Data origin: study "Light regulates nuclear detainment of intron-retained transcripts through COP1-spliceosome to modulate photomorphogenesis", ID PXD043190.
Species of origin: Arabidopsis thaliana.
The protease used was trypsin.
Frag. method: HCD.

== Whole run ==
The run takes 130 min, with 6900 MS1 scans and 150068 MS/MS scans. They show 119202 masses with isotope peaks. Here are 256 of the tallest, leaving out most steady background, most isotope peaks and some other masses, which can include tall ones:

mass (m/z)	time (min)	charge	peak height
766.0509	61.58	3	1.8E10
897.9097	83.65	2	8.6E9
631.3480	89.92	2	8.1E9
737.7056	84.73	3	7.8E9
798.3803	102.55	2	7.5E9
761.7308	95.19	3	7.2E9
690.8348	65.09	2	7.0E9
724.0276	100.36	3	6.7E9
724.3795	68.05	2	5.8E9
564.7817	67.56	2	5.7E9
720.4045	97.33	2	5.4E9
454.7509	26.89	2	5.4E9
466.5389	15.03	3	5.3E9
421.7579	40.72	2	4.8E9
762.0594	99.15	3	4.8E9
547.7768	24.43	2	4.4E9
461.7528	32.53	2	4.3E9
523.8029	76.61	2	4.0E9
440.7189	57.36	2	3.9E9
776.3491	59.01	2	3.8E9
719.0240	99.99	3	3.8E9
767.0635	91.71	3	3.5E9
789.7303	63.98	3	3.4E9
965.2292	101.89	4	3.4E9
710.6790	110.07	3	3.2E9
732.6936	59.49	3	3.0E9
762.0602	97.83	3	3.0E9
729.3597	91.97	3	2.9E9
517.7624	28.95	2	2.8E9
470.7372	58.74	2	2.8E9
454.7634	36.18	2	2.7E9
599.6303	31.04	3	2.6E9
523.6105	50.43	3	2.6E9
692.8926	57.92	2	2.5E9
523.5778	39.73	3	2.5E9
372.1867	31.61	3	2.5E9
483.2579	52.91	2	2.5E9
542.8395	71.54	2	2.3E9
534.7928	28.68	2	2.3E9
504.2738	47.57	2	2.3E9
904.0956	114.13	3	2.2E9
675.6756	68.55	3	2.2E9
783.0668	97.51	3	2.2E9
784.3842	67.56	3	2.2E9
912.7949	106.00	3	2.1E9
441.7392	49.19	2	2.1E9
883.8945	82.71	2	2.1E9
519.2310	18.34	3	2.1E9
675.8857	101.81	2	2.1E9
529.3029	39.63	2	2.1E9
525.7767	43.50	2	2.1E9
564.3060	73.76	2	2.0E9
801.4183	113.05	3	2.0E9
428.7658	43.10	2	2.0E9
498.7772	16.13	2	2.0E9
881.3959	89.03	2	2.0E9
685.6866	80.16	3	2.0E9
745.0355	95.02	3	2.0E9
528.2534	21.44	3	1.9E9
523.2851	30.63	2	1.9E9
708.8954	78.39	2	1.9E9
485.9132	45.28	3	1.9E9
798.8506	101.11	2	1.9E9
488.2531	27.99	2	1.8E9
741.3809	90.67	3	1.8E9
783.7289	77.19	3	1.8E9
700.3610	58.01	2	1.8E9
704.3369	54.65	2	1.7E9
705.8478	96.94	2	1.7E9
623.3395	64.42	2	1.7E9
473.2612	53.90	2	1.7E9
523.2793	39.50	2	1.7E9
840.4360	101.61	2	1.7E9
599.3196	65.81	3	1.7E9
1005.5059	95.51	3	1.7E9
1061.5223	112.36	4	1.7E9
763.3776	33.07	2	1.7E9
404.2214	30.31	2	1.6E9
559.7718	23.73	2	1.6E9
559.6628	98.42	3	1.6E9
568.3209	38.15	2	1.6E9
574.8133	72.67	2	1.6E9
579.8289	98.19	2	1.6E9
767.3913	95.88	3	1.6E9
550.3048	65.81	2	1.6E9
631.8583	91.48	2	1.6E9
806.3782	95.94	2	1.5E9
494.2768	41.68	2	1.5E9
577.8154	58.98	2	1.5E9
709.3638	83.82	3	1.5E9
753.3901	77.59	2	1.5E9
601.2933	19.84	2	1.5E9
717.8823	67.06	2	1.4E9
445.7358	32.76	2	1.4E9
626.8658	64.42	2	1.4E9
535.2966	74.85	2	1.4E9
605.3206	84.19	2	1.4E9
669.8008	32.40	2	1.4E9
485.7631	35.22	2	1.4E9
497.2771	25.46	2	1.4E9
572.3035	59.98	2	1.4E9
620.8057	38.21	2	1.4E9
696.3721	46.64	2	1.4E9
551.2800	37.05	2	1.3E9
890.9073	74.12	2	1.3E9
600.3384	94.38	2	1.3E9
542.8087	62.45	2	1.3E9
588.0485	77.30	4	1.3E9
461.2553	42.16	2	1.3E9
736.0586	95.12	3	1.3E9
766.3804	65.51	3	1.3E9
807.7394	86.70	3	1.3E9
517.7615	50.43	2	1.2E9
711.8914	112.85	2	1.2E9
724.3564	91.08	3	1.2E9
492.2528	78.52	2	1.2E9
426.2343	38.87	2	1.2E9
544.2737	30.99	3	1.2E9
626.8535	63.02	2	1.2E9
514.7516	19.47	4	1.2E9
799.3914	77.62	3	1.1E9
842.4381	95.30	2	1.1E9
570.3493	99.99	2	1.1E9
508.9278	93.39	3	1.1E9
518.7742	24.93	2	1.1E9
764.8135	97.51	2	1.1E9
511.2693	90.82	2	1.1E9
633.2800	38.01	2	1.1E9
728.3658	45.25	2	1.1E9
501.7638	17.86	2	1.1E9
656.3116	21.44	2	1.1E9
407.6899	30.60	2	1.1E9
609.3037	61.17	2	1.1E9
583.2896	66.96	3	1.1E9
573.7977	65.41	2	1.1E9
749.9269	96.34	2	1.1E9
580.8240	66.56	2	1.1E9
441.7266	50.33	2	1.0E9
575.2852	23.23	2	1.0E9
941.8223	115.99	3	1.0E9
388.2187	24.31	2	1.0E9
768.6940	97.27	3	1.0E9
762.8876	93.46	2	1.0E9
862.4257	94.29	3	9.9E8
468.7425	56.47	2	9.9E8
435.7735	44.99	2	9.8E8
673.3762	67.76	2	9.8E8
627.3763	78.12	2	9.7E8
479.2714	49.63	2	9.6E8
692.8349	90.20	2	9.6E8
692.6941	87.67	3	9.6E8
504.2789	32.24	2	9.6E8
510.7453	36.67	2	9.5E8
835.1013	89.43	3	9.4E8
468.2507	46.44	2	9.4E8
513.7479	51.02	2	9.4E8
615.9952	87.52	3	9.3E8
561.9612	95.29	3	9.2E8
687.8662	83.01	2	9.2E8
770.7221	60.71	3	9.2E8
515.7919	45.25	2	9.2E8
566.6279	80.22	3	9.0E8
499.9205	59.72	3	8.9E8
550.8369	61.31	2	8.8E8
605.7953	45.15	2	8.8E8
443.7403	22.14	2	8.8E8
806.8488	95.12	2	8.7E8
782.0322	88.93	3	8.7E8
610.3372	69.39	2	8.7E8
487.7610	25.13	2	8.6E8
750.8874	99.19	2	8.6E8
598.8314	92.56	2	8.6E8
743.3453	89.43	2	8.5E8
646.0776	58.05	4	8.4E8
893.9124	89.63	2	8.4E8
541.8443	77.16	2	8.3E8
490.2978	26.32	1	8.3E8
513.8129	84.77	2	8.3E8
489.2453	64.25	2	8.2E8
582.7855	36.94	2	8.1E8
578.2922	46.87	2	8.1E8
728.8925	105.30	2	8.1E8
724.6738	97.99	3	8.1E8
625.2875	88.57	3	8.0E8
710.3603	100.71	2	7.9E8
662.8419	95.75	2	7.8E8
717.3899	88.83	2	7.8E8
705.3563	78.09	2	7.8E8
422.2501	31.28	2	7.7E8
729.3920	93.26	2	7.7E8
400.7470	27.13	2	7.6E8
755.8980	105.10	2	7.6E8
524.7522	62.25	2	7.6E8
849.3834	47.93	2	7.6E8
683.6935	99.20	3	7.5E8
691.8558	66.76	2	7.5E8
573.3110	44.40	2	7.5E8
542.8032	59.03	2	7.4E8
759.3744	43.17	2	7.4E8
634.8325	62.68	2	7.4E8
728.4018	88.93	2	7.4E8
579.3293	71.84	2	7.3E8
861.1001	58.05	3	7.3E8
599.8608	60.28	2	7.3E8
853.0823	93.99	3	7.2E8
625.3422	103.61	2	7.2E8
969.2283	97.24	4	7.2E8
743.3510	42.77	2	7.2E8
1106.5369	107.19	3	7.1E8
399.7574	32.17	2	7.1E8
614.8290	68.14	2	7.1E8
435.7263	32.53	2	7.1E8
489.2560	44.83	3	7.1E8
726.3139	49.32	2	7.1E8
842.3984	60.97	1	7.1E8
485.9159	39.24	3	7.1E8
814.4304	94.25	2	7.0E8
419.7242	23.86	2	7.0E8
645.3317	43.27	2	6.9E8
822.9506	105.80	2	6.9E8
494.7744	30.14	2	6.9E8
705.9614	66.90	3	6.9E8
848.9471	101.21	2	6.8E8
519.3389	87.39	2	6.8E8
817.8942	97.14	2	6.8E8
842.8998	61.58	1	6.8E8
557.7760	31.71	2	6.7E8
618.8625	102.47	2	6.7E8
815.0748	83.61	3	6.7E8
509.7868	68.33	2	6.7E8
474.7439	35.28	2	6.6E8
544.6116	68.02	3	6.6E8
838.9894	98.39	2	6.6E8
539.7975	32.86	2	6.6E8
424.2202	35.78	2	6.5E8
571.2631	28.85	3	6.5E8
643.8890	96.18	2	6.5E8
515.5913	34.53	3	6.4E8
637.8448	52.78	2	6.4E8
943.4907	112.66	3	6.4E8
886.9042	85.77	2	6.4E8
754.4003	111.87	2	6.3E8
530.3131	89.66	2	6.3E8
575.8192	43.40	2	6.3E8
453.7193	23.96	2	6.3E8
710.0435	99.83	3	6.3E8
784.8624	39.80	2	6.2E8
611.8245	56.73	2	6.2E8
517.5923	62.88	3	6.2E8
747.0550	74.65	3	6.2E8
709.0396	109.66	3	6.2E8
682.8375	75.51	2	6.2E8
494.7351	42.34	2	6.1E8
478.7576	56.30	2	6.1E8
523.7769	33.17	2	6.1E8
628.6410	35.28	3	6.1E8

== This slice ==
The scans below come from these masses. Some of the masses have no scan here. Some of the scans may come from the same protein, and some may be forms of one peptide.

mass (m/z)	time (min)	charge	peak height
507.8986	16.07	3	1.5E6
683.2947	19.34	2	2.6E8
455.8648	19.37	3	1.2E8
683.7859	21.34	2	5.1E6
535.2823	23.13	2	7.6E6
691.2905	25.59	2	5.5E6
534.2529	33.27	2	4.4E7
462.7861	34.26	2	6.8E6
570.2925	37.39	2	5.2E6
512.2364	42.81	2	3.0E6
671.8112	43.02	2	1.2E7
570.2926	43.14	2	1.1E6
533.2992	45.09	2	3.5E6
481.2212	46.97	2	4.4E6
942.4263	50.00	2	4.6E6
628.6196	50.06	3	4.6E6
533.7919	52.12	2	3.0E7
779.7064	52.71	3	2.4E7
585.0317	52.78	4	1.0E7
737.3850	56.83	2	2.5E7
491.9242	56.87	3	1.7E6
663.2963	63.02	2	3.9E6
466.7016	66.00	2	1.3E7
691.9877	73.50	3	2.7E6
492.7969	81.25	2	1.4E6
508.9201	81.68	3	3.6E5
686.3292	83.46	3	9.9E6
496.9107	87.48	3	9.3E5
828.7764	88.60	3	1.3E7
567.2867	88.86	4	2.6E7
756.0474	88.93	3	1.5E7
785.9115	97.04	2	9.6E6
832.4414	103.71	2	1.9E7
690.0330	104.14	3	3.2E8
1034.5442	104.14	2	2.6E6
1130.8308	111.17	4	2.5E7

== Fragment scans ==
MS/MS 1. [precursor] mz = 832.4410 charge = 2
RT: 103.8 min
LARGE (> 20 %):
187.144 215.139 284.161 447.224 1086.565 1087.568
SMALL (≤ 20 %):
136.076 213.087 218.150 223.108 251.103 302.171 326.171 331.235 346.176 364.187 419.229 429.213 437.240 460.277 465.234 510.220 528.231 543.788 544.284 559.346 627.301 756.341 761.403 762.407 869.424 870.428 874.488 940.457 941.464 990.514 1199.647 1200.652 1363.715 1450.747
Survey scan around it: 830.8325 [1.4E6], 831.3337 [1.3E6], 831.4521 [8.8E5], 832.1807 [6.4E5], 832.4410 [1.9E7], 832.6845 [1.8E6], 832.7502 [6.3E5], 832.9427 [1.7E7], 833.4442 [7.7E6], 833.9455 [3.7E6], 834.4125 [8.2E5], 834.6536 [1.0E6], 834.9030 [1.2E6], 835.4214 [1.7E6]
Peaks accounted for: 136.076 (immonium Y), 187.144 (a2+), 213.087 (PD internal), 215.139 (b2+), 218.150 (y2+), 223.108 (SY-CO internal), 251.103 (SY internal), 284.161 (b3-H2O+), 302.171 (b3+), 326.171 (LPD internal), 331.235 (y3+), 346.176 (LSY-H2O internal), 364.187 (LSY internal), 437.240 (a4+), 447.224 (b4-H2O+), 460.277 (y4+), 465.234 (b4+), 528.231 (PDLSD internal), 543.788 (y10++), 559.346 (y5+), 627.301 (PDLSDV internal), 761.403 (y7+), 874.488 (y8+), 990.514 (b9+), 1086.565 (y10+), 1199.647 (y11+)
Assignment: TLSYLPDLSDVELAK
Confidence in the match: very strong, 99%

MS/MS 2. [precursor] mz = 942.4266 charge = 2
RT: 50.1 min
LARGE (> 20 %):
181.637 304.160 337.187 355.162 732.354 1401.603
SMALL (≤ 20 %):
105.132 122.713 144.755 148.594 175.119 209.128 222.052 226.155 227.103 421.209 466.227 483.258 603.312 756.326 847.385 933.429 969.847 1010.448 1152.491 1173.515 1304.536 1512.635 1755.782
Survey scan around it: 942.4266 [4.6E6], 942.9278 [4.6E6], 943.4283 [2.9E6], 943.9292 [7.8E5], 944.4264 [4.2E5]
Peaks accounted for: 175.119 (y1+), 209.128 (b2-NH3+), 226.155 (b2+), 227.103 (PE internal), 304.160 (y2+), 337.187 (b3-H2O+), 355.162 (PEQ internal), 466.227 (b4-NH3+), 483.258 (b4+), 603.312 (y5+), 732.354 (y6+), 756.326 (y12-H2O++), 847.385 (y7+), 933.429 (prec-H2O++), 1010.448 (y8+), 1152.491 (b9+), 1173.515 (y9+), 1304.536 (y10+), 1401.603 (y11+), 1512.635 (y12-NH3+), 1755.782 (y14+)
Assignment: KPEQPMYYDEGLEER
Confidence in the match: very strong, 99%

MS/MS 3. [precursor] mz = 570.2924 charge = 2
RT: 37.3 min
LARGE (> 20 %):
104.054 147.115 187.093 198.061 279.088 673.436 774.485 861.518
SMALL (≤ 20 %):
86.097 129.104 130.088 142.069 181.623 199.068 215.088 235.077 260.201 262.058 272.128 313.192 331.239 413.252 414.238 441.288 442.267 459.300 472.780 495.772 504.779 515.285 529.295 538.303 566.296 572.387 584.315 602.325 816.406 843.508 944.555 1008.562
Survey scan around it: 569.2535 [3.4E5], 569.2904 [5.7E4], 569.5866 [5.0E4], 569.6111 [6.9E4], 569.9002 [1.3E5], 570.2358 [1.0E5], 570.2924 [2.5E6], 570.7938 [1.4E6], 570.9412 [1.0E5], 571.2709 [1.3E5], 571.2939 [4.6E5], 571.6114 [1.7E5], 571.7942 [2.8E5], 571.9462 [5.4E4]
Peaks accounted for: 86.097 (immonium L/I), 104.054 (immonium M), 129.104 (y1-H2O+), 130.088 (y1-NH3+), 147.115 (y1+), 215.088 (b2-CH4SO+), 235.077 (M(ox)S internal), 260.201 (y2+), 279.088 (b2+), 313.192 (IQA internal), 331.239 (y3+), 414.238 (TIQA internal), 441.288 (y4-H2O+), 459.300 (y4+), 472.780 (y9-CH4SO++), 495.772 (y9-H2O++), 504.779 (y9++), 538.303 (prec-CH4SO++), 572.387 (y5+), 673.436 (y6+), 774.485 (y7+), 816.406 (b8-CH4SO+), 843.508 (y8-H2O+), 861.518 (y8+), 944.555 (y9-CH4SO+), 1008.562 (y9+)
Assignment: MM(ox)STTIQAIK
Confidence in the match: very strong, 98%

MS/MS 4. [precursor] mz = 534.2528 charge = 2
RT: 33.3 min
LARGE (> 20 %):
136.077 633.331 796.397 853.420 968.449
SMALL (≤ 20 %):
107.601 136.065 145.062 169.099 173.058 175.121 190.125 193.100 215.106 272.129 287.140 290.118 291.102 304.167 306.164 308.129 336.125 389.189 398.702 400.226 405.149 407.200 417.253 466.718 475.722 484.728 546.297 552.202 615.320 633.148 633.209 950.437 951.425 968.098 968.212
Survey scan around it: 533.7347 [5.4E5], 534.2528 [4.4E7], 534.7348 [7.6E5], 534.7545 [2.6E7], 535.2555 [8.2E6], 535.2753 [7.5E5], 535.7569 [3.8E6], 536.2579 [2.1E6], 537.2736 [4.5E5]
Peaks accounted for: no ion series assigned
Assignment: unknown

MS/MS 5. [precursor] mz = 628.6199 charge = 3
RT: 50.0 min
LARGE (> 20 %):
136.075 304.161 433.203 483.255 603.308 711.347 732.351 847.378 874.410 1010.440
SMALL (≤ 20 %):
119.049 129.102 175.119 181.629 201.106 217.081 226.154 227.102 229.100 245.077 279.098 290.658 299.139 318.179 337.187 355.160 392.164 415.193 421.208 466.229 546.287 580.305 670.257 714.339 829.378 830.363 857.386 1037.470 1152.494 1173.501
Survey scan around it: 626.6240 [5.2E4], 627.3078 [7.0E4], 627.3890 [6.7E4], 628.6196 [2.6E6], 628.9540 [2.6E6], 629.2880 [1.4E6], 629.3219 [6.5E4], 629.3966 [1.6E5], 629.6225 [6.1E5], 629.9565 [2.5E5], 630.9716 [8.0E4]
The same neutral mass as scan 2, at another charge and at about the same time. Recurring here: scan 2's b9+, y1+, y2+, y5+, y6+, y7+, y8+ and y9+.
Peaks accounted for: 136.075 (immonium Y), 175.119 (y1+), 201.106 (PM-CO internal), 217.081 (DE-CO internal), 226.154 (b2+), 227.102 (PE internal), 229.100 (PM internal), 245.077 (DE internal), 279.098 (YD internal), 290.658 (b5++), 304.161 (y2+), 337.187 (b3-H2O+), 355.160 (PEQ internal), 392.164 (PMY internal), 415.193 (y3-H2O+), 433.203 (y3+), 466.229 (b4-NH3+), 483.255 (b4+), 546.287 (y4+), 580.305 (b5+), 603.308 (y5+), 670.257 (PMYYD internal), 711.347 (b6+), 714.339 (y6-H2O+), 732.351 (y6+), 847.378 (y7+), 857.386 (b7-NH3+), 874.410 (b7+), 1010.440 (y8+), 1037.470 (b8+), 1152.494 (b9+), 1173.501 (y9+)
Assignment: KPEQPMYYDEGLEER
Confidence in the match: very strong, 99%

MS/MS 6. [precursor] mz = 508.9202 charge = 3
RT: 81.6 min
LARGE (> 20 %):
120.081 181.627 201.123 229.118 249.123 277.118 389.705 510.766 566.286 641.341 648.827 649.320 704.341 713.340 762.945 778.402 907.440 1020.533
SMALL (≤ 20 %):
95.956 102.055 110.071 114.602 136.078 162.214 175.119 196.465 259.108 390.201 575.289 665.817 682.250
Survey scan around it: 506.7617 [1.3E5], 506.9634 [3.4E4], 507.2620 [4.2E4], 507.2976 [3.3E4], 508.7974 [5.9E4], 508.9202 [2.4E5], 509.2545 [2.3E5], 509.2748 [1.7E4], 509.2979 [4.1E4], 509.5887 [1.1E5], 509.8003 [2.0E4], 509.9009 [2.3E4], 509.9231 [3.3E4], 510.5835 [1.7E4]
Peaks accounted for: 102.055 (immonium E), 110.071 (immonium H), 120.081 (immonium F), 136.078 (immonium Y), 175.119 (y1+), 201.123 (a2+), 229.118 (b2+), 249.123 (EF-CO internal), 259.108 (EF-H2O internal), 277.118 (EF internal), 389.705 (y6++), 390.201 (FEL internal), 510.766 (y8++), 566.286 (y9-H2O++), 575.289 (y9++), 641.341 (y5+), 648.827 (y10++), 704.341 (y11-H2O++), 713.340 (y11++), 778.402 (y6+), 907.440 (y7+), 1020.533 (y8+)
Assignment: VEFELEHGFVYR
Confidence in the match: very strong, 99%

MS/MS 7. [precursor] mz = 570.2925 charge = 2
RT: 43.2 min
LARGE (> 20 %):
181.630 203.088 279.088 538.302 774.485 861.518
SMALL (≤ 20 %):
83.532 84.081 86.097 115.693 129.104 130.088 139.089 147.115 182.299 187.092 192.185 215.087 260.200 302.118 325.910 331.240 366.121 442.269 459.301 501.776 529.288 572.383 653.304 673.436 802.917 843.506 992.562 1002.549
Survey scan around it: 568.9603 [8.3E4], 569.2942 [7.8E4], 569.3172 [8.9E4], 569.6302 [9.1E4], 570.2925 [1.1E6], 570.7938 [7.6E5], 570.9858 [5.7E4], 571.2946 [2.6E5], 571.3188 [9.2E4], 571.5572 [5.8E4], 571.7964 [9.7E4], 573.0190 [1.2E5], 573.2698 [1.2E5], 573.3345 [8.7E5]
The same precursor as scan 3, but 6 min later. A modification may sit on another residue here, which would move the fragments between the two sites. Recurring here: scan 3's y1+, y2+, y3+, y4+, y5+, y6+, y7+ and y8+.
Peaks accounted for: 84.081 (immonium K-NH3), 86.097 (immonium L/I), 129.104 (y1-H2O+), 130.088 (y1-NH3+), 147.115 (y1+), 215.087 (b2-CH4SO+), 260.200 (y2+), 279.088 (b2+), 331.240 (y3+), 366.121 (b3+), 442.269 (y4-NH3+), 459.301 (y4+), 538.302 (prec-CH4SO++), 572.383 (y5+), 673.436 (y6+), 774.485 (y7+), 843.506 (y8-H2O+), 861.518 (y8+), 992.562 (y9+)
Assignment: M(ox)MSTTIQAIK
Confidence in the match: strong, 85%
Runners-up: MM(ox)STTIQAIK [very weak, 10%]

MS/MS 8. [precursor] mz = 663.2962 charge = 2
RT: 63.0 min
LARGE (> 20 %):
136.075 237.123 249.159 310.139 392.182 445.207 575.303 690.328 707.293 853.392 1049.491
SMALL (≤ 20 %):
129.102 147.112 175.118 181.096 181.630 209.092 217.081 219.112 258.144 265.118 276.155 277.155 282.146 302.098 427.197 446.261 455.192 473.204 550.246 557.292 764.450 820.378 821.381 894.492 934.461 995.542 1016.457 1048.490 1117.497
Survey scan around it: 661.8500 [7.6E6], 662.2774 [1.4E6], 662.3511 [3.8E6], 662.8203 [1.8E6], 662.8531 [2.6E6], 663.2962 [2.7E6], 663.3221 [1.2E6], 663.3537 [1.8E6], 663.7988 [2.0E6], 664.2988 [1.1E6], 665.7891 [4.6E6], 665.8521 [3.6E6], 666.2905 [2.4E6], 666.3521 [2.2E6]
Peaks accounted for: 129.102 (y1-H2O+), 136.075 (immonium Y), 147.112 (y1+), 181.096 (a2+), 209.092 (b2+), 237.123 (TY-CO internal), 258.144 (y2-H2O+), 265.118 (TY internal), 276.155 (y2+), 282.146 (a3+), 302.098 (DEG internal), 310.139 (b3+), 427.197 (y7++), 445.207 (a4+), 446.261 (y4+), 455.192 (b4-H2O+), 473.204 (b4+), 550.246 (y9-H2O++), 557.292 (y5-H2O+), 575.303 (y5+), 690.328 (y6+), 853.392 (y7+), 1016.457 (y8+), 1117.497 (y9+)
Assignment: (pyro)-QPTYYDEGLEK
Confidence in the match: very strong, 99%

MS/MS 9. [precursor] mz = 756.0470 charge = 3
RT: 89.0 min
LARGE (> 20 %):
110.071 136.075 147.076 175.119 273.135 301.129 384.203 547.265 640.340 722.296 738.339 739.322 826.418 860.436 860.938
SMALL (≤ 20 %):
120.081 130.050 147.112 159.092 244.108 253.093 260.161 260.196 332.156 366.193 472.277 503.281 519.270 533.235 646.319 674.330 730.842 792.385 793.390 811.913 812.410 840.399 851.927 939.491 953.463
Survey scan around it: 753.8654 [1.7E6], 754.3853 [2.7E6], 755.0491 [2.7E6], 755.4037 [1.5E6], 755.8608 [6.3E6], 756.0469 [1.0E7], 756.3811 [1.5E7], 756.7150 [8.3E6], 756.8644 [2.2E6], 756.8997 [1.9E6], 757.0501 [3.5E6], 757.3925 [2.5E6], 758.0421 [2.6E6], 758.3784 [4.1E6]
Peaks accounted for: 110.071 (immonium H), 120.081 (immonium F), 136.075 (immonium Y), 147.112 (y1+), 159.092 (immonium W), 260.196 (y2+), 273.135 (HY-CO internal), 301.129 (HY internal), 366.193 (b3-H2O+), 384.203 (b3+), 503.281 (y4+), 519.270 (a4+), 547.265 (b4+), 640.340 (y5+), 811.913 (y13++), 812.410 (y13++ isotope), 826.418 (y6+), 851.927 (y14-NH3++), 860.436 (y14++), 860.938 (y14++ isotope)
Assignment: FVHYPPETVEQLWHENLK
Confidence in the match: very strong, 99%

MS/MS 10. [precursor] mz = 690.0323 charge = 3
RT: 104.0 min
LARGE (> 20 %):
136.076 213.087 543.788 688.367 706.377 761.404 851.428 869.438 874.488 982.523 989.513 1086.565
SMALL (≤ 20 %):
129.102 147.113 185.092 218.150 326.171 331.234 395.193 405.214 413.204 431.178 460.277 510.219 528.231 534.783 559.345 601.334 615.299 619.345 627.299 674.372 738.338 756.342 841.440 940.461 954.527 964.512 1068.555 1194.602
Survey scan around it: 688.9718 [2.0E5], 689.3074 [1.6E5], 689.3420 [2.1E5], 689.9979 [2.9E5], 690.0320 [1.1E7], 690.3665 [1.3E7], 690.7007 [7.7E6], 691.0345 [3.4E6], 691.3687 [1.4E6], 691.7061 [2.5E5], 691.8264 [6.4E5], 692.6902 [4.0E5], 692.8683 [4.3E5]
Against scan 1, this peptide measures about 404.21 Da heavier. Recurring here: that scan's y2+, y3+, y4+, y5+, y7+, y8+, y10+ and y10++. Moved by the same mass: scan 1's b2+ to 619.345 (b5+ here), b3+ to 706.377 (b6+ here), b4+ to 869.438 (b7+ here).
Peaks accounted for: 129.102 (y1-H2O+), 136.076 (immonium Y), 147.113 (y1+), 185.092 (PD-CO internal), 213.087 (PD internal), 218.150 (y2+), 326.171 (LPD internal), 331.234 (y3+), 405.214 (b3+), 413.204 (PDLS internal), 431.178 (DLSD internal), 460.277 (y4+), 528.231 (PDLSD internal), 534.783 (y10-H2O++), 543.788 (y10++), 559.345 (y5+), 601.334 (b5-H2O+), 619.345 (b5+), 627.299 (PDLSDV internal), 674.372 (y6+), 688.367 (b6-H2O+), 706.377 (b6+), 761.404 (y7+), 841.440 (a7+), 851.428 (b7-H2O+), 869.438 (b7+), 874.488 (y8+), 954.527 (a8+), 964.512 (b8-H2O+), 982.523 (b8+), 989.513 (y9+), 1068.555 (y10-H2O+), 1086.565 (y10+), 1194.602 (b10+)
Assignment: KFETLSYLPDLSDVELAK
Confidence in the match: very strong, 99%

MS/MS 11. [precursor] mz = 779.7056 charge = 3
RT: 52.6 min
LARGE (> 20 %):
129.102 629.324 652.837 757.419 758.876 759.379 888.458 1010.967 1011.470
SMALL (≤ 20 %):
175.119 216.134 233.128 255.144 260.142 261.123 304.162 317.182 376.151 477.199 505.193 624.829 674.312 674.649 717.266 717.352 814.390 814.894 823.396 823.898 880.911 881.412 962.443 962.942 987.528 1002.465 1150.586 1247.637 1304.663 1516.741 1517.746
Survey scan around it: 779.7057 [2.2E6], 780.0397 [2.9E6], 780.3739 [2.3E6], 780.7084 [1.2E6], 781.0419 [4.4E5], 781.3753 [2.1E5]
Peaks accounted for: 175.119 (y1+), 216.134 (SK internal), 233.128 (PY-CO internal), 260.142 (MK internal), 261.123 (PY internal), 304.162 (y2+), 317.182 (b3+), 376.151 (PYD internal), 505.193 (PYDE internal), 629.324 (y5+), 652.837 (y11++), 674.312 (b6-H2O+), 757.419 (y6+), 758.876 (y13++), 759.379 (y13++ isotope), 814.390 (y14-H2O++), 814.894 (y14-H2O++ isotope), 823.396 (y14++), 823.898 (y14++ isotope), 880.911 (y15++), 881.412 (y15++ isotope), 888.458 (y7+), 962.443 (y16++), 962.942 (y16++ isotope), 987.528 (y8+), 1002.465 (y17-NH3++), 1010.967 (y17++), 1011.470 (y17++ isotope), 1150.586 (y9+), 1247.637 (y10+), 1304.663 (y11+), 1516.741 (y13+), 1517.746 (y13+ isotope)
Assignment: TSKPYDEPDGPYVMKPVEER
Confidence in the match: very strong, 99%

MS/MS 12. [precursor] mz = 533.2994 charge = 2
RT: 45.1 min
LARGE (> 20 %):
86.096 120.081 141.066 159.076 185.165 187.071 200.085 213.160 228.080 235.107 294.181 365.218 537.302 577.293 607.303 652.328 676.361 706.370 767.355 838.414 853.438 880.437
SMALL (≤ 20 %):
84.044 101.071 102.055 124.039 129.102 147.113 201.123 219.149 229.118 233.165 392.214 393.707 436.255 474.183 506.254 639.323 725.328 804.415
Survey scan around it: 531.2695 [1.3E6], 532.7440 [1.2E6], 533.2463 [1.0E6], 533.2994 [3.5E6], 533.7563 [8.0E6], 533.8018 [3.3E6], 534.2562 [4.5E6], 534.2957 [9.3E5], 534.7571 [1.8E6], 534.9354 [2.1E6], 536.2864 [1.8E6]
Peaks accounted for: 86.096 (immonium L/I), 120.081 (immonium F), 129.102 (y1-H2O+), 147.113 (y1+), 185.165 (a2+), 213.160 (b2+), 392.214 (y4+), 506.254 (y5+), 607.303 (y6+), 706.370 (y7+), 853.438 (y8+)
Assignment: VLFVTNGTSK
Confidence in the match: very strong, 99%

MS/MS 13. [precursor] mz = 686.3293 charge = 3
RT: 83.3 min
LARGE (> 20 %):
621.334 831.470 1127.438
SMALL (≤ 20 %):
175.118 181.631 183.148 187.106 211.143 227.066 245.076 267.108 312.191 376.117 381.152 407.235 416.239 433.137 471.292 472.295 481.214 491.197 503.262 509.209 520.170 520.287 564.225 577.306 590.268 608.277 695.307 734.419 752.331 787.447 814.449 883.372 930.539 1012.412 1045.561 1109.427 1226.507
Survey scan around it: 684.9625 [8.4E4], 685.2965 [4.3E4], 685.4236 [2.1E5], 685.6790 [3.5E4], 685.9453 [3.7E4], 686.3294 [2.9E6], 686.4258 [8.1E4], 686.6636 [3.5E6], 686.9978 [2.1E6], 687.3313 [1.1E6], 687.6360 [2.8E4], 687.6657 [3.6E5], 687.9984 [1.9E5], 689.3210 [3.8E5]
Peaks accounted for: 175.118 (y1+), 183.148 (PI-CO internal), 187.106 (VS internal), 211.143 (PI internal), 227.066 (ED-H2O internal), 245.076 (ED internal), 267.108 (b2+), 312.191 (PIT internal), 376.117 (MED internal), 381.152 (b3+), 407.235 (y7-H2O++), 416.239 (y7++), 433.137 (GMED internal), 481.214 (a5+), 491.197 (b5-H2O+), 503.262 (y4-NH3+), 509.209 (b5+), 520.287 (y4+), 564.225 (b11++), 590.268 (b6-H2O+), 608.277 (b6+), 621.334 (y5+), 695.307 (b7+), 734.419 (y6+), 752.331 (b8+), 814.449 (y7-NH3+), 831.470 (y7+), 883.372 (b9+), 930.539 (y8+), 1012.412 (b10+), 1045.561 (y9+), 1109.427 (b11-H2O+), 1127.438 (b11+), 1226.507 (b12+)
Assignment: EHNGAVSGMEDVPITPFTR
Confidence in the match: very strong, 99%

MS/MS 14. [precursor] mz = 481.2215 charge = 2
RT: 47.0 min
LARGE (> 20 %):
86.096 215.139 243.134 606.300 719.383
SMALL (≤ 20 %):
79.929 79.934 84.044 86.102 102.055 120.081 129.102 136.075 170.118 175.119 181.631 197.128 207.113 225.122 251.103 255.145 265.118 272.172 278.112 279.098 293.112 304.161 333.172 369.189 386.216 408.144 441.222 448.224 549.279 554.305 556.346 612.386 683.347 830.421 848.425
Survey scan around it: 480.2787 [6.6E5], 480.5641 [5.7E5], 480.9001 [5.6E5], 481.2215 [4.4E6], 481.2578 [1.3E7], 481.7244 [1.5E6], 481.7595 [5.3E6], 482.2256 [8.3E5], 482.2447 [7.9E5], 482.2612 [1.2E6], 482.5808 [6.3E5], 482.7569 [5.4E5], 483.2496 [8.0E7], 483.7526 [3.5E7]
Peaks accounted for: 84.044 (immonium E-H2O), 86.096 (immonium L/I), 102.055 (immonium E), 136.075 (immonium Y), 175.119 (y1+), 251.103 (a2+), 279.098 (b2+), 304.161 (y2+), 333.172 (y5-H2O++), 408.144 (b3+), 441.222 (y3+), 554.305 (y4+), 683.347 (y5+)
Assignment: DYELHER
Confidence in the match: moderate, 65%

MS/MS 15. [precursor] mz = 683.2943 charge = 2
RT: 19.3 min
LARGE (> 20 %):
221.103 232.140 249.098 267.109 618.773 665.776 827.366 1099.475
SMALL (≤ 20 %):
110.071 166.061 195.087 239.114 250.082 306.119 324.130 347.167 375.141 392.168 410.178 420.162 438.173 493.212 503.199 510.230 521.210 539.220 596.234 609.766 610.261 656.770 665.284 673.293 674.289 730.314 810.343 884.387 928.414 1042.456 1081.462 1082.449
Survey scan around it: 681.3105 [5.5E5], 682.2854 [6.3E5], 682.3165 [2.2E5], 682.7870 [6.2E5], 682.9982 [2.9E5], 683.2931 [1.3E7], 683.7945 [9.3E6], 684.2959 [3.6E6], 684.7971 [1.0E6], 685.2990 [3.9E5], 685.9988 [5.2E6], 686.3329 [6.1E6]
Peaks accounted for: 110.071 (immonium H), 195.087 (HG internal), 232.140 (y2+), 239.114 (a2+), 249.098 (b2-H2O+), 267.109 (b2+), 306.119 (b3-H2O+), 324.130 (b3+), 347.167 (y3+), 410.178 (a4+), 420.162 (b4-H2O+), 438.173 (b4+), 510.230 (y4+), 521.210 (b5-H2O+), 539.220 (b5+), 596.234 (b11++), 609.766 (y11-H2O++), 610.261 (y11-NH3++), 618.773 (y11++), 673.293 (y5+), 674.289 (prec-H2O++), 730.314 (y6+), 810.343 (y7-NH3+), 827.366 (y7+), 928.414 (y8+), 1042.456 (y9+), 1081.462 (y10-H2O+), 1082.449 (y10-NH3+), 1099.475 (y10+)
Assignment: EHGNTPGYYDGR
Confidence in the match: very strong, 99%

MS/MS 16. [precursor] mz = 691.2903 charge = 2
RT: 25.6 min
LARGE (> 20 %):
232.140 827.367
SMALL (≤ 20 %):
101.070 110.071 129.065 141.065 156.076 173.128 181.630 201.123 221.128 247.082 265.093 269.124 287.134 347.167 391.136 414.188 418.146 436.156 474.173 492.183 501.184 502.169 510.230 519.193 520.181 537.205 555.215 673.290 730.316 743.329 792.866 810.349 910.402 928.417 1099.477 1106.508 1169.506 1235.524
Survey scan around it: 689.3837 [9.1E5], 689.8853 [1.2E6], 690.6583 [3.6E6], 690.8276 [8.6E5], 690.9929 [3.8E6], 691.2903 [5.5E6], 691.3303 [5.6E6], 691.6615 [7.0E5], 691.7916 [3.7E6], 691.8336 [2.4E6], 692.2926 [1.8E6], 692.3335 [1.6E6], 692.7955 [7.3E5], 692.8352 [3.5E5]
Compared with scan 15, this peptide measures about 15.99 Da heavier. Recurring here: that scan's y2+, y3+, y4+, y5+, y6+, y7+, y8+ and y10+. Shifted by that mass: scan 15's b5+ to 555.215.
Peaks accounted for: 110.071 (immonium H), 232.140 (y2+), 265.093 (b2-H2O+), 347.167 (y3+), 414.188 (y7++), 436.156 (b4-H2O+), 510.230 (y4+), 537.205 (b5-H2O+), 555.215 (b5+), 673.290 (y5+), 730.316 (y6+), 827.367 (y7+), 910.402 (y8-H2O+), 928.417 (y8+), 1099.477 (y10+)
Assignment: EH(ox)GNTPGYYDGR
Confidence in the match: moderate, 75%

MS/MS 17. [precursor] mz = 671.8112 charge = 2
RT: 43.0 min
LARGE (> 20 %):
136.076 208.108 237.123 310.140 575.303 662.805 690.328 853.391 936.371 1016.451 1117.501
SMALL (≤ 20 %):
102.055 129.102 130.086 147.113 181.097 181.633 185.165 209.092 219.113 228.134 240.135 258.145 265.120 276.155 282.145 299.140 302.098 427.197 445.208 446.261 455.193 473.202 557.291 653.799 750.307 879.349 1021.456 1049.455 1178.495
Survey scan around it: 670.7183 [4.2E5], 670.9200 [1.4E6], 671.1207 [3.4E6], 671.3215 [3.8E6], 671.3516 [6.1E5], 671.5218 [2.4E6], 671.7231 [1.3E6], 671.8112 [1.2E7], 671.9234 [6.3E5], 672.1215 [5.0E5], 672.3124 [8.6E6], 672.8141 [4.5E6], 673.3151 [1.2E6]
Compared with scan 8, this peptide measures about 17.03 Da heavier. Recurring here: that scan's y2+, y4+, y5+, y6+, y7+, y7++, y8+ and y9+.
Peaks accounted for: 102.055 (immonium E), 129.102 (y1-H2O+), 130.086 (y1-NH3+), 136.076 (immonium Y), 147.113 (y1+), 208.108 (b2-H2O+), 209.092 (b2-NH3+), 258.145 (y2-H2O+), 276.155 (y2+), 302.098 (DEG internal), 310.140 (b3-NH3+), 427.197 (y7++), 446.261 (y4+), 473.202 (b4-NH3+), 557.291 (y5-H2O+), 575.303 (y5+), 662.805 (prec-H2O++), 690.328 (y6+), 750.307 (b6-H2O+), 853.391 (y7+), 879.349 (b7-H2O+), 936.371 (b8-H2O+), 1016.451 (y8+), 1049.455 (b9-H2O+), 1117.501 (y9+), 1178.495 (b10-H2O+)
Assignment: QPTYYDEGLEK
Confidence in the match: very strong, 99%

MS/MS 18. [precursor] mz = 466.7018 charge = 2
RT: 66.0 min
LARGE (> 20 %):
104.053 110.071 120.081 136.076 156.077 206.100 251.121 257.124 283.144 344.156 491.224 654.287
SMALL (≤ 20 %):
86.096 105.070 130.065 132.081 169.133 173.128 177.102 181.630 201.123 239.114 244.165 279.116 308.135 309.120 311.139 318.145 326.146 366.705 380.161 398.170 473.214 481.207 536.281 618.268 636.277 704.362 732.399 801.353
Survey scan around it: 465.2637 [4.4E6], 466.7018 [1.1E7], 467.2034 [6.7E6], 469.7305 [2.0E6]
Peaks accounted for: 104.053 (immonium M), 110.071 (immonium H), 120.081 (immonium F), 136.076 (immonium Y), 156.077 (y1+), 239.114 (y2-H2O+), 251.121 (a2+), 257.124 (y2+), 279.116 (b2+), 283.144 (FY-CO internal), 311.139 (FY internal), 326.146 (y3-H2O+), 344.156 (y3+), 380.161 (YFS-H2O internal), 398.170 (YFS internal), 473.214 (y4-H2O+), 491.224 (y4+), 636.277 (y5-H2O+), 654.287 (y5+), 801.353 (y6+)
Assignment: MFYFSTH
Confidence in the match: very strong, 99%

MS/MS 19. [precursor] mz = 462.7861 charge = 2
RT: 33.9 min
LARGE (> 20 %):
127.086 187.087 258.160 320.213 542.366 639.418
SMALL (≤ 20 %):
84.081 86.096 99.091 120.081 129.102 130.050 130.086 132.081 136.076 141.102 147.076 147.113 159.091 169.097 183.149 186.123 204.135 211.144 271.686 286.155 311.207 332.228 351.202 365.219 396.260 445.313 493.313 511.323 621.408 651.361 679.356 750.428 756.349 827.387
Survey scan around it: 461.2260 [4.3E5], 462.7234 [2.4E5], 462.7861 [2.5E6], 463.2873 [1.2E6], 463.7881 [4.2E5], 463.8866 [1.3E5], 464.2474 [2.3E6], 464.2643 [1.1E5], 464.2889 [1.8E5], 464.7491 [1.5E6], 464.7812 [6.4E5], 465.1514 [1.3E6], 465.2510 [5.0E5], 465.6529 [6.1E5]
Peaks accounted for: 84.081 (immonium K-NH3), 86.096 (immonium L/I), 129.102 (y1-H2O+), 130.086 (y1-NH3+), 147.113 (y1+), 159.091 (immonium W), 183.149 (PI-CO internal), 186.123 (GK internal), 211.144 (PI internal), 258.160 (a2+), 271.686 (y5++), 286.155 (b2+), 320.213 (y6++), 332.228 (y3+), 365.219 (PPIG internal), 396.260 (PIGK internal), 445.313 (y4+), 493.313 (PPIGK internal), 542.366 (y5+), 639.418 (y6+)
Assignment: VWPPIGKK
Confidence in the match: strong, 95%

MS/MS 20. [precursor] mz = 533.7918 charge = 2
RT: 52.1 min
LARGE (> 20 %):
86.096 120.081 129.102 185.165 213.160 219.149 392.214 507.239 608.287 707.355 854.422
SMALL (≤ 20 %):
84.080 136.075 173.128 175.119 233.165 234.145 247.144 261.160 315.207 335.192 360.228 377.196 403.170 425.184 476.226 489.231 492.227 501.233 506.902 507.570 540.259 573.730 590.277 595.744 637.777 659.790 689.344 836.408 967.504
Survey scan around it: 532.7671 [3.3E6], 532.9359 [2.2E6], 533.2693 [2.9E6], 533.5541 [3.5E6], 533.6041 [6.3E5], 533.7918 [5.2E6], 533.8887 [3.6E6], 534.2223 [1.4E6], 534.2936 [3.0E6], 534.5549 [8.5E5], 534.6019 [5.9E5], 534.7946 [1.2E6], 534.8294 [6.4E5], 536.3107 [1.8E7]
Compared with scan 12, the neutral mass is about 0.98 Da heavier. Recurring here: scan 12's b2+ and y4+. Moved by the same mass: that scan's y5+ to 507.239, y6+ to 608.287, y7+ to 707.355, y8+ to 854.422.
Peaks accounted for: 84.080 (immonium K-NH3), 86.096 (immonium L/I), 120.081 (immonium F), 129.102 (y1-H2O+), 185.165 (a2+), 213.160 (b2+), 219.149 (FV-CO internal), 233.165 (LF-CO internal), 234.145 (y2+), 247.144 (FV internal), 261.160 (LF internal), 335.192 (y3+), 360.228 (b3+), 392.214 (y4+), 489.231 (y5-H2O+), 507.239 (y5+), 590.277 (y6-H2O+), 608.287 (y6+), 689.344 (y7-H2O+), 707.355 (y7+), 836.408 (y8-H2O+), 854.422 (y8+), 967.504 (y9+)
Assignment: VLFVTN(deam)GTSK
Confidence in the match: very strong, 99%

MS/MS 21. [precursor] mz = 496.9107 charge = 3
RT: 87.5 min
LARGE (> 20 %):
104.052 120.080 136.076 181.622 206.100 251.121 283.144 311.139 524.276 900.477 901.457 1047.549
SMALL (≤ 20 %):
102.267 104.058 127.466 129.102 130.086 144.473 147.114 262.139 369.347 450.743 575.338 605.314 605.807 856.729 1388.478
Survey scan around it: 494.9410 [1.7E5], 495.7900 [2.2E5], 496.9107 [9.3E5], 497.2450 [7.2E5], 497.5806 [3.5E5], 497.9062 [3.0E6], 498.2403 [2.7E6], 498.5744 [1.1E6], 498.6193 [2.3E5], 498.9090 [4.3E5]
Peaks accounted for: 104.052 (immonium M), 120.080 (immonium F), 129.102 (y1-H2O+), 130.086 (y1-NH3+), 136.076 (immonium Y), 147.114 (y1+), 251.121 (a2+), 262.139 (y2+), 283.144 (FY-CO internal), 311.139 (FY internal), 450.743 (y8++), 524.276 (y9++), 575.338 (y5+), 605.807 (y10++), 900.477 (y8+), 1047.549 (y9+)
Assignment: MFYFSTHSLLDK
Confidence in the match: very strong, 99%

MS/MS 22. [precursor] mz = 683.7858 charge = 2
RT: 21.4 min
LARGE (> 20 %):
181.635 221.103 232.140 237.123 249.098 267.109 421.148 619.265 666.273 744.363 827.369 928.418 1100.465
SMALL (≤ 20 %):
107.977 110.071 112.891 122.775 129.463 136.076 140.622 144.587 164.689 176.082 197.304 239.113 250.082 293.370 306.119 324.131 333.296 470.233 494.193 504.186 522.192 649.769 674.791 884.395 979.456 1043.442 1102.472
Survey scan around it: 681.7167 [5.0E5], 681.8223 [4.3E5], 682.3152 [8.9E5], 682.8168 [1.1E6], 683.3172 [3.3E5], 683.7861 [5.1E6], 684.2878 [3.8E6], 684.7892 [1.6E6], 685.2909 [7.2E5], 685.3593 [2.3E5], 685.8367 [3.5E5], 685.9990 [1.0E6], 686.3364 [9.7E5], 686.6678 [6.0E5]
Relative to scan 15, the neutral mass is about 0.98 Da heavier. Recurring here: that scan's b2+, b3+, y2+, y7+ and y8+. Moved by the same mass, divided by the ion's charge: that scan's y9+ to 1043.442, y10+ to 1100.465, y11++ to 619.265.
Peaks accounted for: 110.071 (immonium H), 136.076 (immonium Y), 232.140 (y2+), 239.113 (a2+), 249.098 (b2-H2O+), 267.109 (b2+), 306.119 (b3-H2O+), 324.131 (b3+), 421.148 (b4-H2O+), 522.192 (b5-H2O+), 619.265 (y11++), 827.369 (y7+), 928.418 (y8+), 1043.442 (y9+), 1100.465 (y10+)
Assignment: EHGN(deam)TPGYYDGR
Confidence in the match: very strong, 99%

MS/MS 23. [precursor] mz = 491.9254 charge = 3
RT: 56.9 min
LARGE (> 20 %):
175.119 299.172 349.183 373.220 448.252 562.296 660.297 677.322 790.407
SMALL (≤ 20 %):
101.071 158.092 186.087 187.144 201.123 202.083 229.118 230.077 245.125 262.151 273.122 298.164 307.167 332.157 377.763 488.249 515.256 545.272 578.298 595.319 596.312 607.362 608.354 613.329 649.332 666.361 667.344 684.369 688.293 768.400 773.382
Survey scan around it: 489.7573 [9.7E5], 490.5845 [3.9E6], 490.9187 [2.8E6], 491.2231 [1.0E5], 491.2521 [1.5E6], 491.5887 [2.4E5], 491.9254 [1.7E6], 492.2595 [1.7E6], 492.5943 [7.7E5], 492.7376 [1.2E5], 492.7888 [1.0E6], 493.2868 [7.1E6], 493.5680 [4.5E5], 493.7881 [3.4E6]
Peaks accounted for: 101.071 (immonium Q), 158.092 (y1-NH3+), 175.119 (y1+), 186.087 (GQ internal), 201.123 (ID-CO internal), 202.083 (NS internal), 229.118 (ID internal), 230.077 (DN internal), 245.125 (y2-NH3+), 262.151 (y2+), 273.122 (NSA internal), 299.172 (b3+), 332.157 (y3-NH3+), 349.183 (y3+), 448.252 (y4+), 545.272 (y5-NH3+), 562.296 (y5+), 595.319 (b6-H2O+), 613.329 (b6+), 660.297 (y6-NH3+), 666.361 (b7-H2O+), 667.344 (b7-NH3+), 677.322 (y6+), 684.369 (b7+), 773.382 (y7-NH3+), 790.407 (y7+)
Assignment: IGQLNSAIDNVSSR
Confidence in the match: very strong, 99%

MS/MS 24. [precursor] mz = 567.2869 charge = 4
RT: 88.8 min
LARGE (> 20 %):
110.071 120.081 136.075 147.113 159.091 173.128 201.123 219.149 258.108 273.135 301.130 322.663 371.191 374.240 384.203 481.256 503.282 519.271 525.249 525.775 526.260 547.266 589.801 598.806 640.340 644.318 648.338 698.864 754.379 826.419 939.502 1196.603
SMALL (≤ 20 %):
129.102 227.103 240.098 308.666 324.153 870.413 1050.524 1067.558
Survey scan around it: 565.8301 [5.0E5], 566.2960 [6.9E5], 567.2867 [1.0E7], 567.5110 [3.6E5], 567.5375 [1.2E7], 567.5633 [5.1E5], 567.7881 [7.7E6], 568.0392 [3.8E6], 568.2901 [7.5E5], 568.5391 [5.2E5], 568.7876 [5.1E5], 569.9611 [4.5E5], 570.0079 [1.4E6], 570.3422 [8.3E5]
The same neutral mass as scan 9, in a different charge state and at about the same time. Recurring here: scan 9's b3+, b4+, y1+, y4+, y5+ and y6+.
Peaks accounted for: 110.071 (immonium H), 120.081 (immonium F), 129.102 (y1-H2O+), 136.075 (immonium Y), 147.113 (y1+), 159.091 (immonium W), 173.128 (TV-CO internal), 201.123 (TV internal), 219.149 (a2+), 227.103 (PE internal), 240.098 (EQ-H2O internal), 258.108 (EQ internal), 273.135 (HY-CO internal), 301.130 (HY internal), 322.663 (b5++), 324.153 (PPE internal), 371.191 (b6++), 374.240 (y3+), 384.203 (b3+), 503.282 (y4+), 519.271 (a4+), 525.775 (y8-NH3++), 547.266 (b4+), 589.801 (y9-H2O++), 598.806 (y9++), 640.340 (y5+), 644.318 (b5+), 648.338 (y10++), 698.864 (y11++), 754.379 (y12-H2O++), 826.419 (y6+), 870.413 (b7+), 939.502 (y7+), 1067.558 (y8+), 1196.603 (y9+)
Assignment: FVHYPPETVEQLWHENLK
Confidence in the match: very strong, 99%

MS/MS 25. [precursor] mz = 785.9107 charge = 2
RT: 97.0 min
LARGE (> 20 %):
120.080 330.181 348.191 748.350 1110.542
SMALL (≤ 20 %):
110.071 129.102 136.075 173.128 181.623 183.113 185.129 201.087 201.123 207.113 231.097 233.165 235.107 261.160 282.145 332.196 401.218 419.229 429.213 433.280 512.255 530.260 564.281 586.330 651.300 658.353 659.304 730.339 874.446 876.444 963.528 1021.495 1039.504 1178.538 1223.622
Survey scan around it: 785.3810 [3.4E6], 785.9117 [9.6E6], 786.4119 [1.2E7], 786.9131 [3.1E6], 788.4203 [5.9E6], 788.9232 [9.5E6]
Peaks accounted for: 120.080 (immonium F), 136.075 (immonium Y), 173.128 (a2+), 183.113 (b2-H2O+), 185.129 (IA internal), 201.087 (y2-H2O+), 201.123 (b2+), 207.113 (SF-CO internal), 231.097 (TE internal), 233.165 (FI-CO internal), 235.107 (SF internal), 261.160 (FI internal), 282.145 (PPS internal), 330.181 (b3-H2O+), 332.196 (FIA internal), 348.191 (b3+), 419.229 (SFIA internal), 429.213 (PPSF internal), 530.260 (PPSFT internal), 651.300 (y6+), 659.304 (PPSFTE internal), 730.339 (y7-H2O+), 748.350 (y7+), 876.444 (y8+), 1021.495 (y9-H2O+), 1039.504 (y9+), 1110.542 (y10+), 1223.622 (y11+)
Assignment: ISFIAYKPPSFTEA
Confidence in the match: very strong, 99%

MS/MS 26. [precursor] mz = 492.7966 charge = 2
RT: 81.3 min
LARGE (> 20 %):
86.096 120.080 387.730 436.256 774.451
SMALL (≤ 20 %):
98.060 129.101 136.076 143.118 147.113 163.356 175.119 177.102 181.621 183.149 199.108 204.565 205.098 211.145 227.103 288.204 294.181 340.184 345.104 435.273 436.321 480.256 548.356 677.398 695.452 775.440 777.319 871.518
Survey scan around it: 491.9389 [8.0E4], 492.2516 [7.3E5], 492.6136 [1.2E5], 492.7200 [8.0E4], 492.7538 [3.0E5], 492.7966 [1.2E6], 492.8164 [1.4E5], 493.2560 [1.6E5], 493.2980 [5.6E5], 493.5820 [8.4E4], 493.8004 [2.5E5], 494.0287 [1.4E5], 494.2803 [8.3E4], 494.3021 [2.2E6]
Peaks accounted for: 86.096 (immonium L/I), 120.080 (immonium F), 175.119 (y1+), 183.149 (a2+), 199.108 (PE-CO internal), 211.145 (b2+), 227.103 (PE internal), 288.204 (y2+), 340.184 (PEL internal), 387.730 (y6++), 435.273 (y3+), 436.256 (y7++), 548.356 (y4+), 677.398 (y5+), 774.451 (y6+)
Assignment: IPPELFLR
Confidence in the match: very strong, 99%

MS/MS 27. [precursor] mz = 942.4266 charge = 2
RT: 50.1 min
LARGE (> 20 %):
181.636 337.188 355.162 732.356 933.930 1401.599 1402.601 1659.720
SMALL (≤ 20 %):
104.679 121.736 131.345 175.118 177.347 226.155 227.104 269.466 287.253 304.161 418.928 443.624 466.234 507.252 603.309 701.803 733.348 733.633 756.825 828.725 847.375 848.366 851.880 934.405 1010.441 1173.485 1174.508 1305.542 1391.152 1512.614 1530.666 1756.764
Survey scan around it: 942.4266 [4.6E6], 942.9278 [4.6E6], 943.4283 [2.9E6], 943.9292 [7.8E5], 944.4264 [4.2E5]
Same precursor as scan 2 and at about the same time. The peaks in common include scan 2's b2+, y1+, y2+, y5+, y6+, y7+, y8+ and y11+.
Peaks accounted for: 175.118 (y1+), 226.155 (b2+), 304.161 (y2+), 337.188 (b3-H2O+), 355.162 (PEQ internal), 466.234 (b4-NH3+), 603.309 (y5+), 732.356 (y6+), 756.825 (y12-NH3++), 847.375 (y7+), 1010.441 (y8+), 1173.485 (y9+), 1401.599 (y11+), 1512.614 (y12-NH3+)
Assignment: KPEQPMYYDEGLEER
Confidence in the match: very strong, 99%

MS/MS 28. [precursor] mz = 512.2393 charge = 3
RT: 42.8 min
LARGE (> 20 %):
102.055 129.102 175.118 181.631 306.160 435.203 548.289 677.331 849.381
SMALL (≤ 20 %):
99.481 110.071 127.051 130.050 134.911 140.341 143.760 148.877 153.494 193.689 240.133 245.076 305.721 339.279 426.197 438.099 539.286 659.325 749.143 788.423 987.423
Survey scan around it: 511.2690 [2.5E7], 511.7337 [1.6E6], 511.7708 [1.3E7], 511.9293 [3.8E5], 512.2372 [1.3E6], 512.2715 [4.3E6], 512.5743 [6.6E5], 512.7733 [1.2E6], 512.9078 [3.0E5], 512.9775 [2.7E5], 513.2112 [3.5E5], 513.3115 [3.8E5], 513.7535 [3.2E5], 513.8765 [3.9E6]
Peaks accounted for: 102.055 (a1+), 175.118 (y1+), 240.133 (b2-H2O+), 245.076 (DE internal), 306.160 (y2+), 426.197 (b4-H2O+), 435.203 (y3+), 539.286 (b5-H2O+), 548.289 (y4+), 659.325 (y5-H2O+), 677.331 (y5+), 849.381 (y7+), 987.423 (b9+)
Assignment: EKGEIEGDELEMR
Confidence in the match: very strong, 99%

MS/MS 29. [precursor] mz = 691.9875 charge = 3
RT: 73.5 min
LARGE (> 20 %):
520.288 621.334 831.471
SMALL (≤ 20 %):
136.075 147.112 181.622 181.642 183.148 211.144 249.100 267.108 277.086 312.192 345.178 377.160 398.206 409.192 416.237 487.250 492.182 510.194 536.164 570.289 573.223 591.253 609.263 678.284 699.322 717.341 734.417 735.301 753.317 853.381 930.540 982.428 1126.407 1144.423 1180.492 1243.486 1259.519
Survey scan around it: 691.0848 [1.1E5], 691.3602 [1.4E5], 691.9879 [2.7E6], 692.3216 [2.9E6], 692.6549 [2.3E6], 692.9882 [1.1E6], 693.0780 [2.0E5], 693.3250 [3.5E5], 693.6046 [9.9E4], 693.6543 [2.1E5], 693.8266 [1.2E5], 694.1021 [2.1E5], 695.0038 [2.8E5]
Compared with scan 13, the neutral mass is about 16.97 Da heavier. The peaks in common include scan 13's b2+, y4+, y5+, y6+, y7+, y7++ and y8+. Shifted by that mass: that scan's b11+ to 1144.423, b12+ to 1243.486.
Peaks accounted for: 183.148 (PI-CO internal), 211.144 (PI internal), 249.100 (b2-H2O+), 267.108 (b2+), 277.086 (M(ox)E internal), 312.192 (PIT internal), 377.160 (b8++), 416.237 (y7++), 492.182 (b5-H2O+), 510.194 (b5+), 520.288 (y4+), 591.253 (b6-H2O+), 609.263 (b6+), 621.334 (y5+), 678.284 (b7-H2O+), 734.417 (y6+), 735.301 (b8-H2O+), 753.317 (b8+), 831.471 (y7+), 930.540 (y8+), 1126.407 (b11-H2O+), 1144.423 (b11+), 1243.486 (b12+)
Assignment: EHN(deam)GAVSGM(ox)EDVPITPFTR
Confidence in the match: strong, 95%

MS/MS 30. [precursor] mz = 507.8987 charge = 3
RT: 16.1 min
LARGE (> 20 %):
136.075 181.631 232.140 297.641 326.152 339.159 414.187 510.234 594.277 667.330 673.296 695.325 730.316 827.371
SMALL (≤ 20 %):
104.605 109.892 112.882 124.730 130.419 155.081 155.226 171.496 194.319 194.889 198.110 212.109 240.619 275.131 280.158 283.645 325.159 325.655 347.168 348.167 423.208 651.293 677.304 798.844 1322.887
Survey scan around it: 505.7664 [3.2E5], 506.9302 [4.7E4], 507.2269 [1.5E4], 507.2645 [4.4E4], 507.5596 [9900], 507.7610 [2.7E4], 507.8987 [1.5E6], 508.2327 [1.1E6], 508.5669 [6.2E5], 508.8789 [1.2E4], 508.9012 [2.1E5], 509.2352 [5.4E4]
Against scan 15, this peptide measures about 156.10 Da heavier. The peaks in common include scan 15's y2+, y3+, y4+, y5+, y6+ and y7+. Moved by the same mass: that scan's b2+ to 423.208 (b3+ here), b4+ to 594.277 (b5+ here), b5+ to 695.325 (b6+ here).
Peaks accounted for: 136.075 (immonium Y), 155.081 (PG internal), 212.109 (b3++), 232.140 (y2+), 240.619 (b4++), 297.641 (b5++), 339.159 (b6-H2O++), 347.168 (y3+), 348.167 (b6++), 414.187 (y7++), 423.208 (b3+), 510.234 (y4+), 594.277 (b5+), 667.330 (a6+), 673.296 (y5+), 677.304 (b6-H2O+), 695.325 (b6+), 730.316 (y6+), 827.371 (y7+)
Assignment: REHGNTPGYYDGR
Confidence in the match: very strong, 99%

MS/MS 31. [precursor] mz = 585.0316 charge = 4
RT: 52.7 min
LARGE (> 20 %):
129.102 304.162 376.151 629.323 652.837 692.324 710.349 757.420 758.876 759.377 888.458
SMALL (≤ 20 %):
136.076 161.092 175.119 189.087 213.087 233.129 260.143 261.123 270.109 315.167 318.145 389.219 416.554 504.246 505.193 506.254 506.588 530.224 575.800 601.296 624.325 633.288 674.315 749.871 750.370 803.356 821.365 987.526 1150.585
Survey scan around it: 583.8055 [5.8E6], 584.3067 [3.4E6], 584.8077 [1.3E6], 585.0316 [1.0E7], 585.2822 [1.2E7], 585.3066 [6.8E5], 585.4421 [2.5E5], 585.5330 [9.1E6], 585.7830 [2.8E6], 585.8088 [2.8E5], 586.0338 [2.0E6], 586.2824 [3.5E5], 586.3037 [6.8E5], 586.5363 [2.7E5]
The same neutral mass as scan 11, at another charge and at about the same time. The peaks in common include scan 11's y2+, y5+, y6+, y7+, y8+, y9+, y11++ and y13++.
Peaks accounted for: 136.076 (immonium Y), 161.092 (a2+), 175.119 (y1+), 189.087 (b2+), 213.087 (PD internal), 233.129 (PY-CO internal), 260.143 (MK internal), 261.123 (PY internal), 270.109 (PDG internal), 304.162 (y2+), 315.167 (y5++), 318.145 (GPY internal), 376.151 (PYD internal), 389.219 (KPY internal), 416.554 (y10+++), 504.246 (KPYD internal), 505.193 (PYDE internal), 506.254 (y13+++), 506.588 (y13+++ isotope), 530.224 (PDGPY internal), 575.800 (y9++), 624.325 (y10++), 629.323 (y5+), 652.837 (y11++), 674.315 (y17+++), 692.324 (b6+), 710.349 (y12++), 749.871 (y13-H2O++), 750.370 (y13-H2O++ isotope), 757.420 (y6+), 758.876 (y13++), 759.377 (y13++ isotope), 803.356 (b7-H2O+), 821.365 (b7+), 888.458 (y7+), 987.526 (y8+), 1150.585 (y9+)
Assignment: TSKPYDEPDGPYVMKPVEER
Confidence in the match: very strong, 99%

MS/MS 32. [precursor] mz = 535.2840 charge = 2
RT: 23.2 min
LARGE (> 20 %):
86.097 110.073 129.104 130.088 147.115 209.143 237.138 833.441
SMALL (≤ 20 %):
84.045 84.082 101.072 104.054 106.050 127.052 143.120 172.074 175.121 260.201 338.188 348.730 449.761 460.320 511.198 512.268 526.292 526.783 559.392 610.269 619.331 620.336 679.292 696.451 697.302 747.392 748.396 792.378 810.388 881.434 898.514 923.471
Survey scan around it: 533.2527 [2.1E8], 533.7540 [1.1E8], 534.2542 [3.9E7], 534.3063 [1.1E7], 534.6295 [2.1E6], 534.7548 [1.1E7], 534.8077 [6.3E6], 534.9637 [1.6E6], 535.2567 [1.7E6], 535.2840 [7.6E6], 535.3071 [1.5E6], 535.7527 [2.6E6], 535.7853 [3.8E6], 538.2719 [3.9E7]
Peaks accounted for: 84.082 (immonium K-NH3), 86.097 (immonium L/I), 110.073 (immonium H), 129.104 (y1-H2O+), 130.088 (y1-NH3+), 147.115 (y1+), 172.074 (b2+), 209.143 (HV-CO internal), 237.138 (HV internal), 260.201 (y2+), 348.730 (y6++), 449.761 (y8++), 460.320 (y4+), 511.198 (b5+), 526.292 (prec-H2O++), 526.783 (prec-NH3++), 559.392 (y5+), 610.269 (b6+), 679.292 (b7-H2O+), 696.451 (y6+), 697.302 (b7+), 792.378 (b8-H2O+), 810.388 (b8+), 898.514 (y8+), 923.471 (b9+)
Assignment: GNSDHVSIIK
Confidence in the match: very strong, 99%

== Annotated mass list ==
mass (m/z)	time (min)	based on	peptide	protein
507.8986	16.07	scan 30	REHGNTPGYYDGR	RBCS-2B (or a close relative)
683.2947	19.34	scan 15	EHGNTPGYYDGR	RBCS-2B (or a close relative)
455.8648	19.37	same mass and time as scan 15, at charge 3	EHGNTPGYYDGR	RBCS-2B (or a close relative)
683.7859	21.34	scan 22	EHGN(deam)TPGYYDGR	RBCS-2B (or a close relative)
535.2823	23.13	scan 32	GNSDHVSIIK	GRF5
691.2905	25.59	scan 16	EH(ox)GNTPGYYDGR (uncertain)	RBCS-2B (or a close relative), if the peptide is right
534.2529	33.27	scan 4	not assigned	-
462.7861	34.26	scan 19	VWPPIGKK	RBCS-2B (or a close relative)
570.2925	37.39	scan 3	MM(ox)STTIQAIK	FLN2
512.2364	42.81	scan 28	EKGEIEGDELEMR	Uncharacterized protein (A0A5S9XDM1)
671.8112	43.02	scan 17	QPTYYDEGLEK	hypothetical protein (A0A7G2FF25)
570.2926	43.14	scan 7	M(ox)MSTTIQAIK (site uncertain)	FLN2
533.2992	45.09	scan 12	VLFVTNGTSK	FLN2
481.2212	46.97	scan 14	DYELHER (uncertain)	FLN2, if the peptide is right
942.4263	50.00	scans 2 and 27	KPEQPMYYDEGLEER	a variant or close relative of hypothetical protein (A0A7G2FF25)
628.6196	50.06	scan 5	KPEQPMYYDEGLEER	a variant or close relative of hypothetical protein (A0A7G2FF25)
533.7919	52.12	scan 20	VLFVTN(deam)GTSK	FLN2
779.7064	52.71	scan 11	TSKPYDEPDGPYVMKPVEER	FLN2
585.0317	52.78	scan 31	TSKPYDEPDGPYVMKPVEER	FLN2
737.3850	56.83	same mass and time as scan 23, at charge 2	IGQLNSAIDNVSSR	hypothetical protein (A0A7G2FF25)
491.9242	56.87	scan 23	IGQLNSAIDNVSSR	hypothetical protein (A0A7G2FF25)
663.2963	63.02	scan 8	(pyro)-QPTYYDEGLEK	hypothetical protein (A0A7G2FF25)
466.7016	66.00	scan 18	MFYFSTH	FLN2
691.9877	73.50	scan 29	EHN(deam)GAVSGM(ox)EDVPITPFTR	FLN2
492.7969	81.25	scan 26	IPPELFLR	Uncharacterized protein (A0A5S9XDM1)
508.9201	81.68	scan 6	VEFELEHGFVYR	RBCS-2B (or a close relative)
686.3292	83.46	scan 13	EHNGAVSGMEDVPITPFTR	FLN2
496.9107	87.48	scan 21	MFYFSTHSLLDK	FLN2
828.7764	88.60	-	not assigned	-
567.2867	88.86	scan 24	FVHYPPETVEQLWHENLK	FLN2
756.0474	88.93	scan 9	FVHYPPETVEQLWHENLK	FLN2
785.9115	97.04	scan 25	ISFIAYKPPSFTEA	RBCS-2B (or a close relative)
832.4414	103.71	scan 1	TLSYLPDLSDVELAK	RBCS-2B (or a close relative)
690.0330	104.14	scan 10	KFETLSYLPDLSDVELAK	RBCS-2B (or a close relative)
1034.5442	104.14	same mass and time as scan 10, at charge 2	KFETLSYLPDLSDVELAK	RBCS-2B (or a close relative)
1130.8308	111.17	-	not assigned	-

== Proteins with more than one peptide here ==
- Scans 1, 6, 10, 15, 19, 22, 25 and 30: 7 peptides of Ribulose bisphosphate carboxylase small subunit 2B, chloroplastic (RBCS-2B, P10797). These scans cover residues 58-83, 97-120 and 168-181 of its 181 residues. Each could also come from a close relative. Scan 16 may belong here too.
- Scans 2, 5, 8, 17, 23 and 27: 3 peptides of hypothetical protein (AT9943_LOCUS19327, A0A7G2FF25) or of its close relatives.
- Scans 3, 7, 9, 11, 12, 13, 18, 20, 21, 24, 29 and 31: 7 peptides of Fructokinase-like 2, chloroplastic (FLN2, F4I0K2). These scans cover residues 346-357, 359-368, 437-464, 471-489 and 578-597 of its 614 residues. Scan 14 may belong here too.
- Scans 26 and 28: 2 peptides of Uncharacterized protein (C24_LOCUS12690, A0A5S9XDM1). These scans cover residues 541-553 and 581-588 of its 619 residues.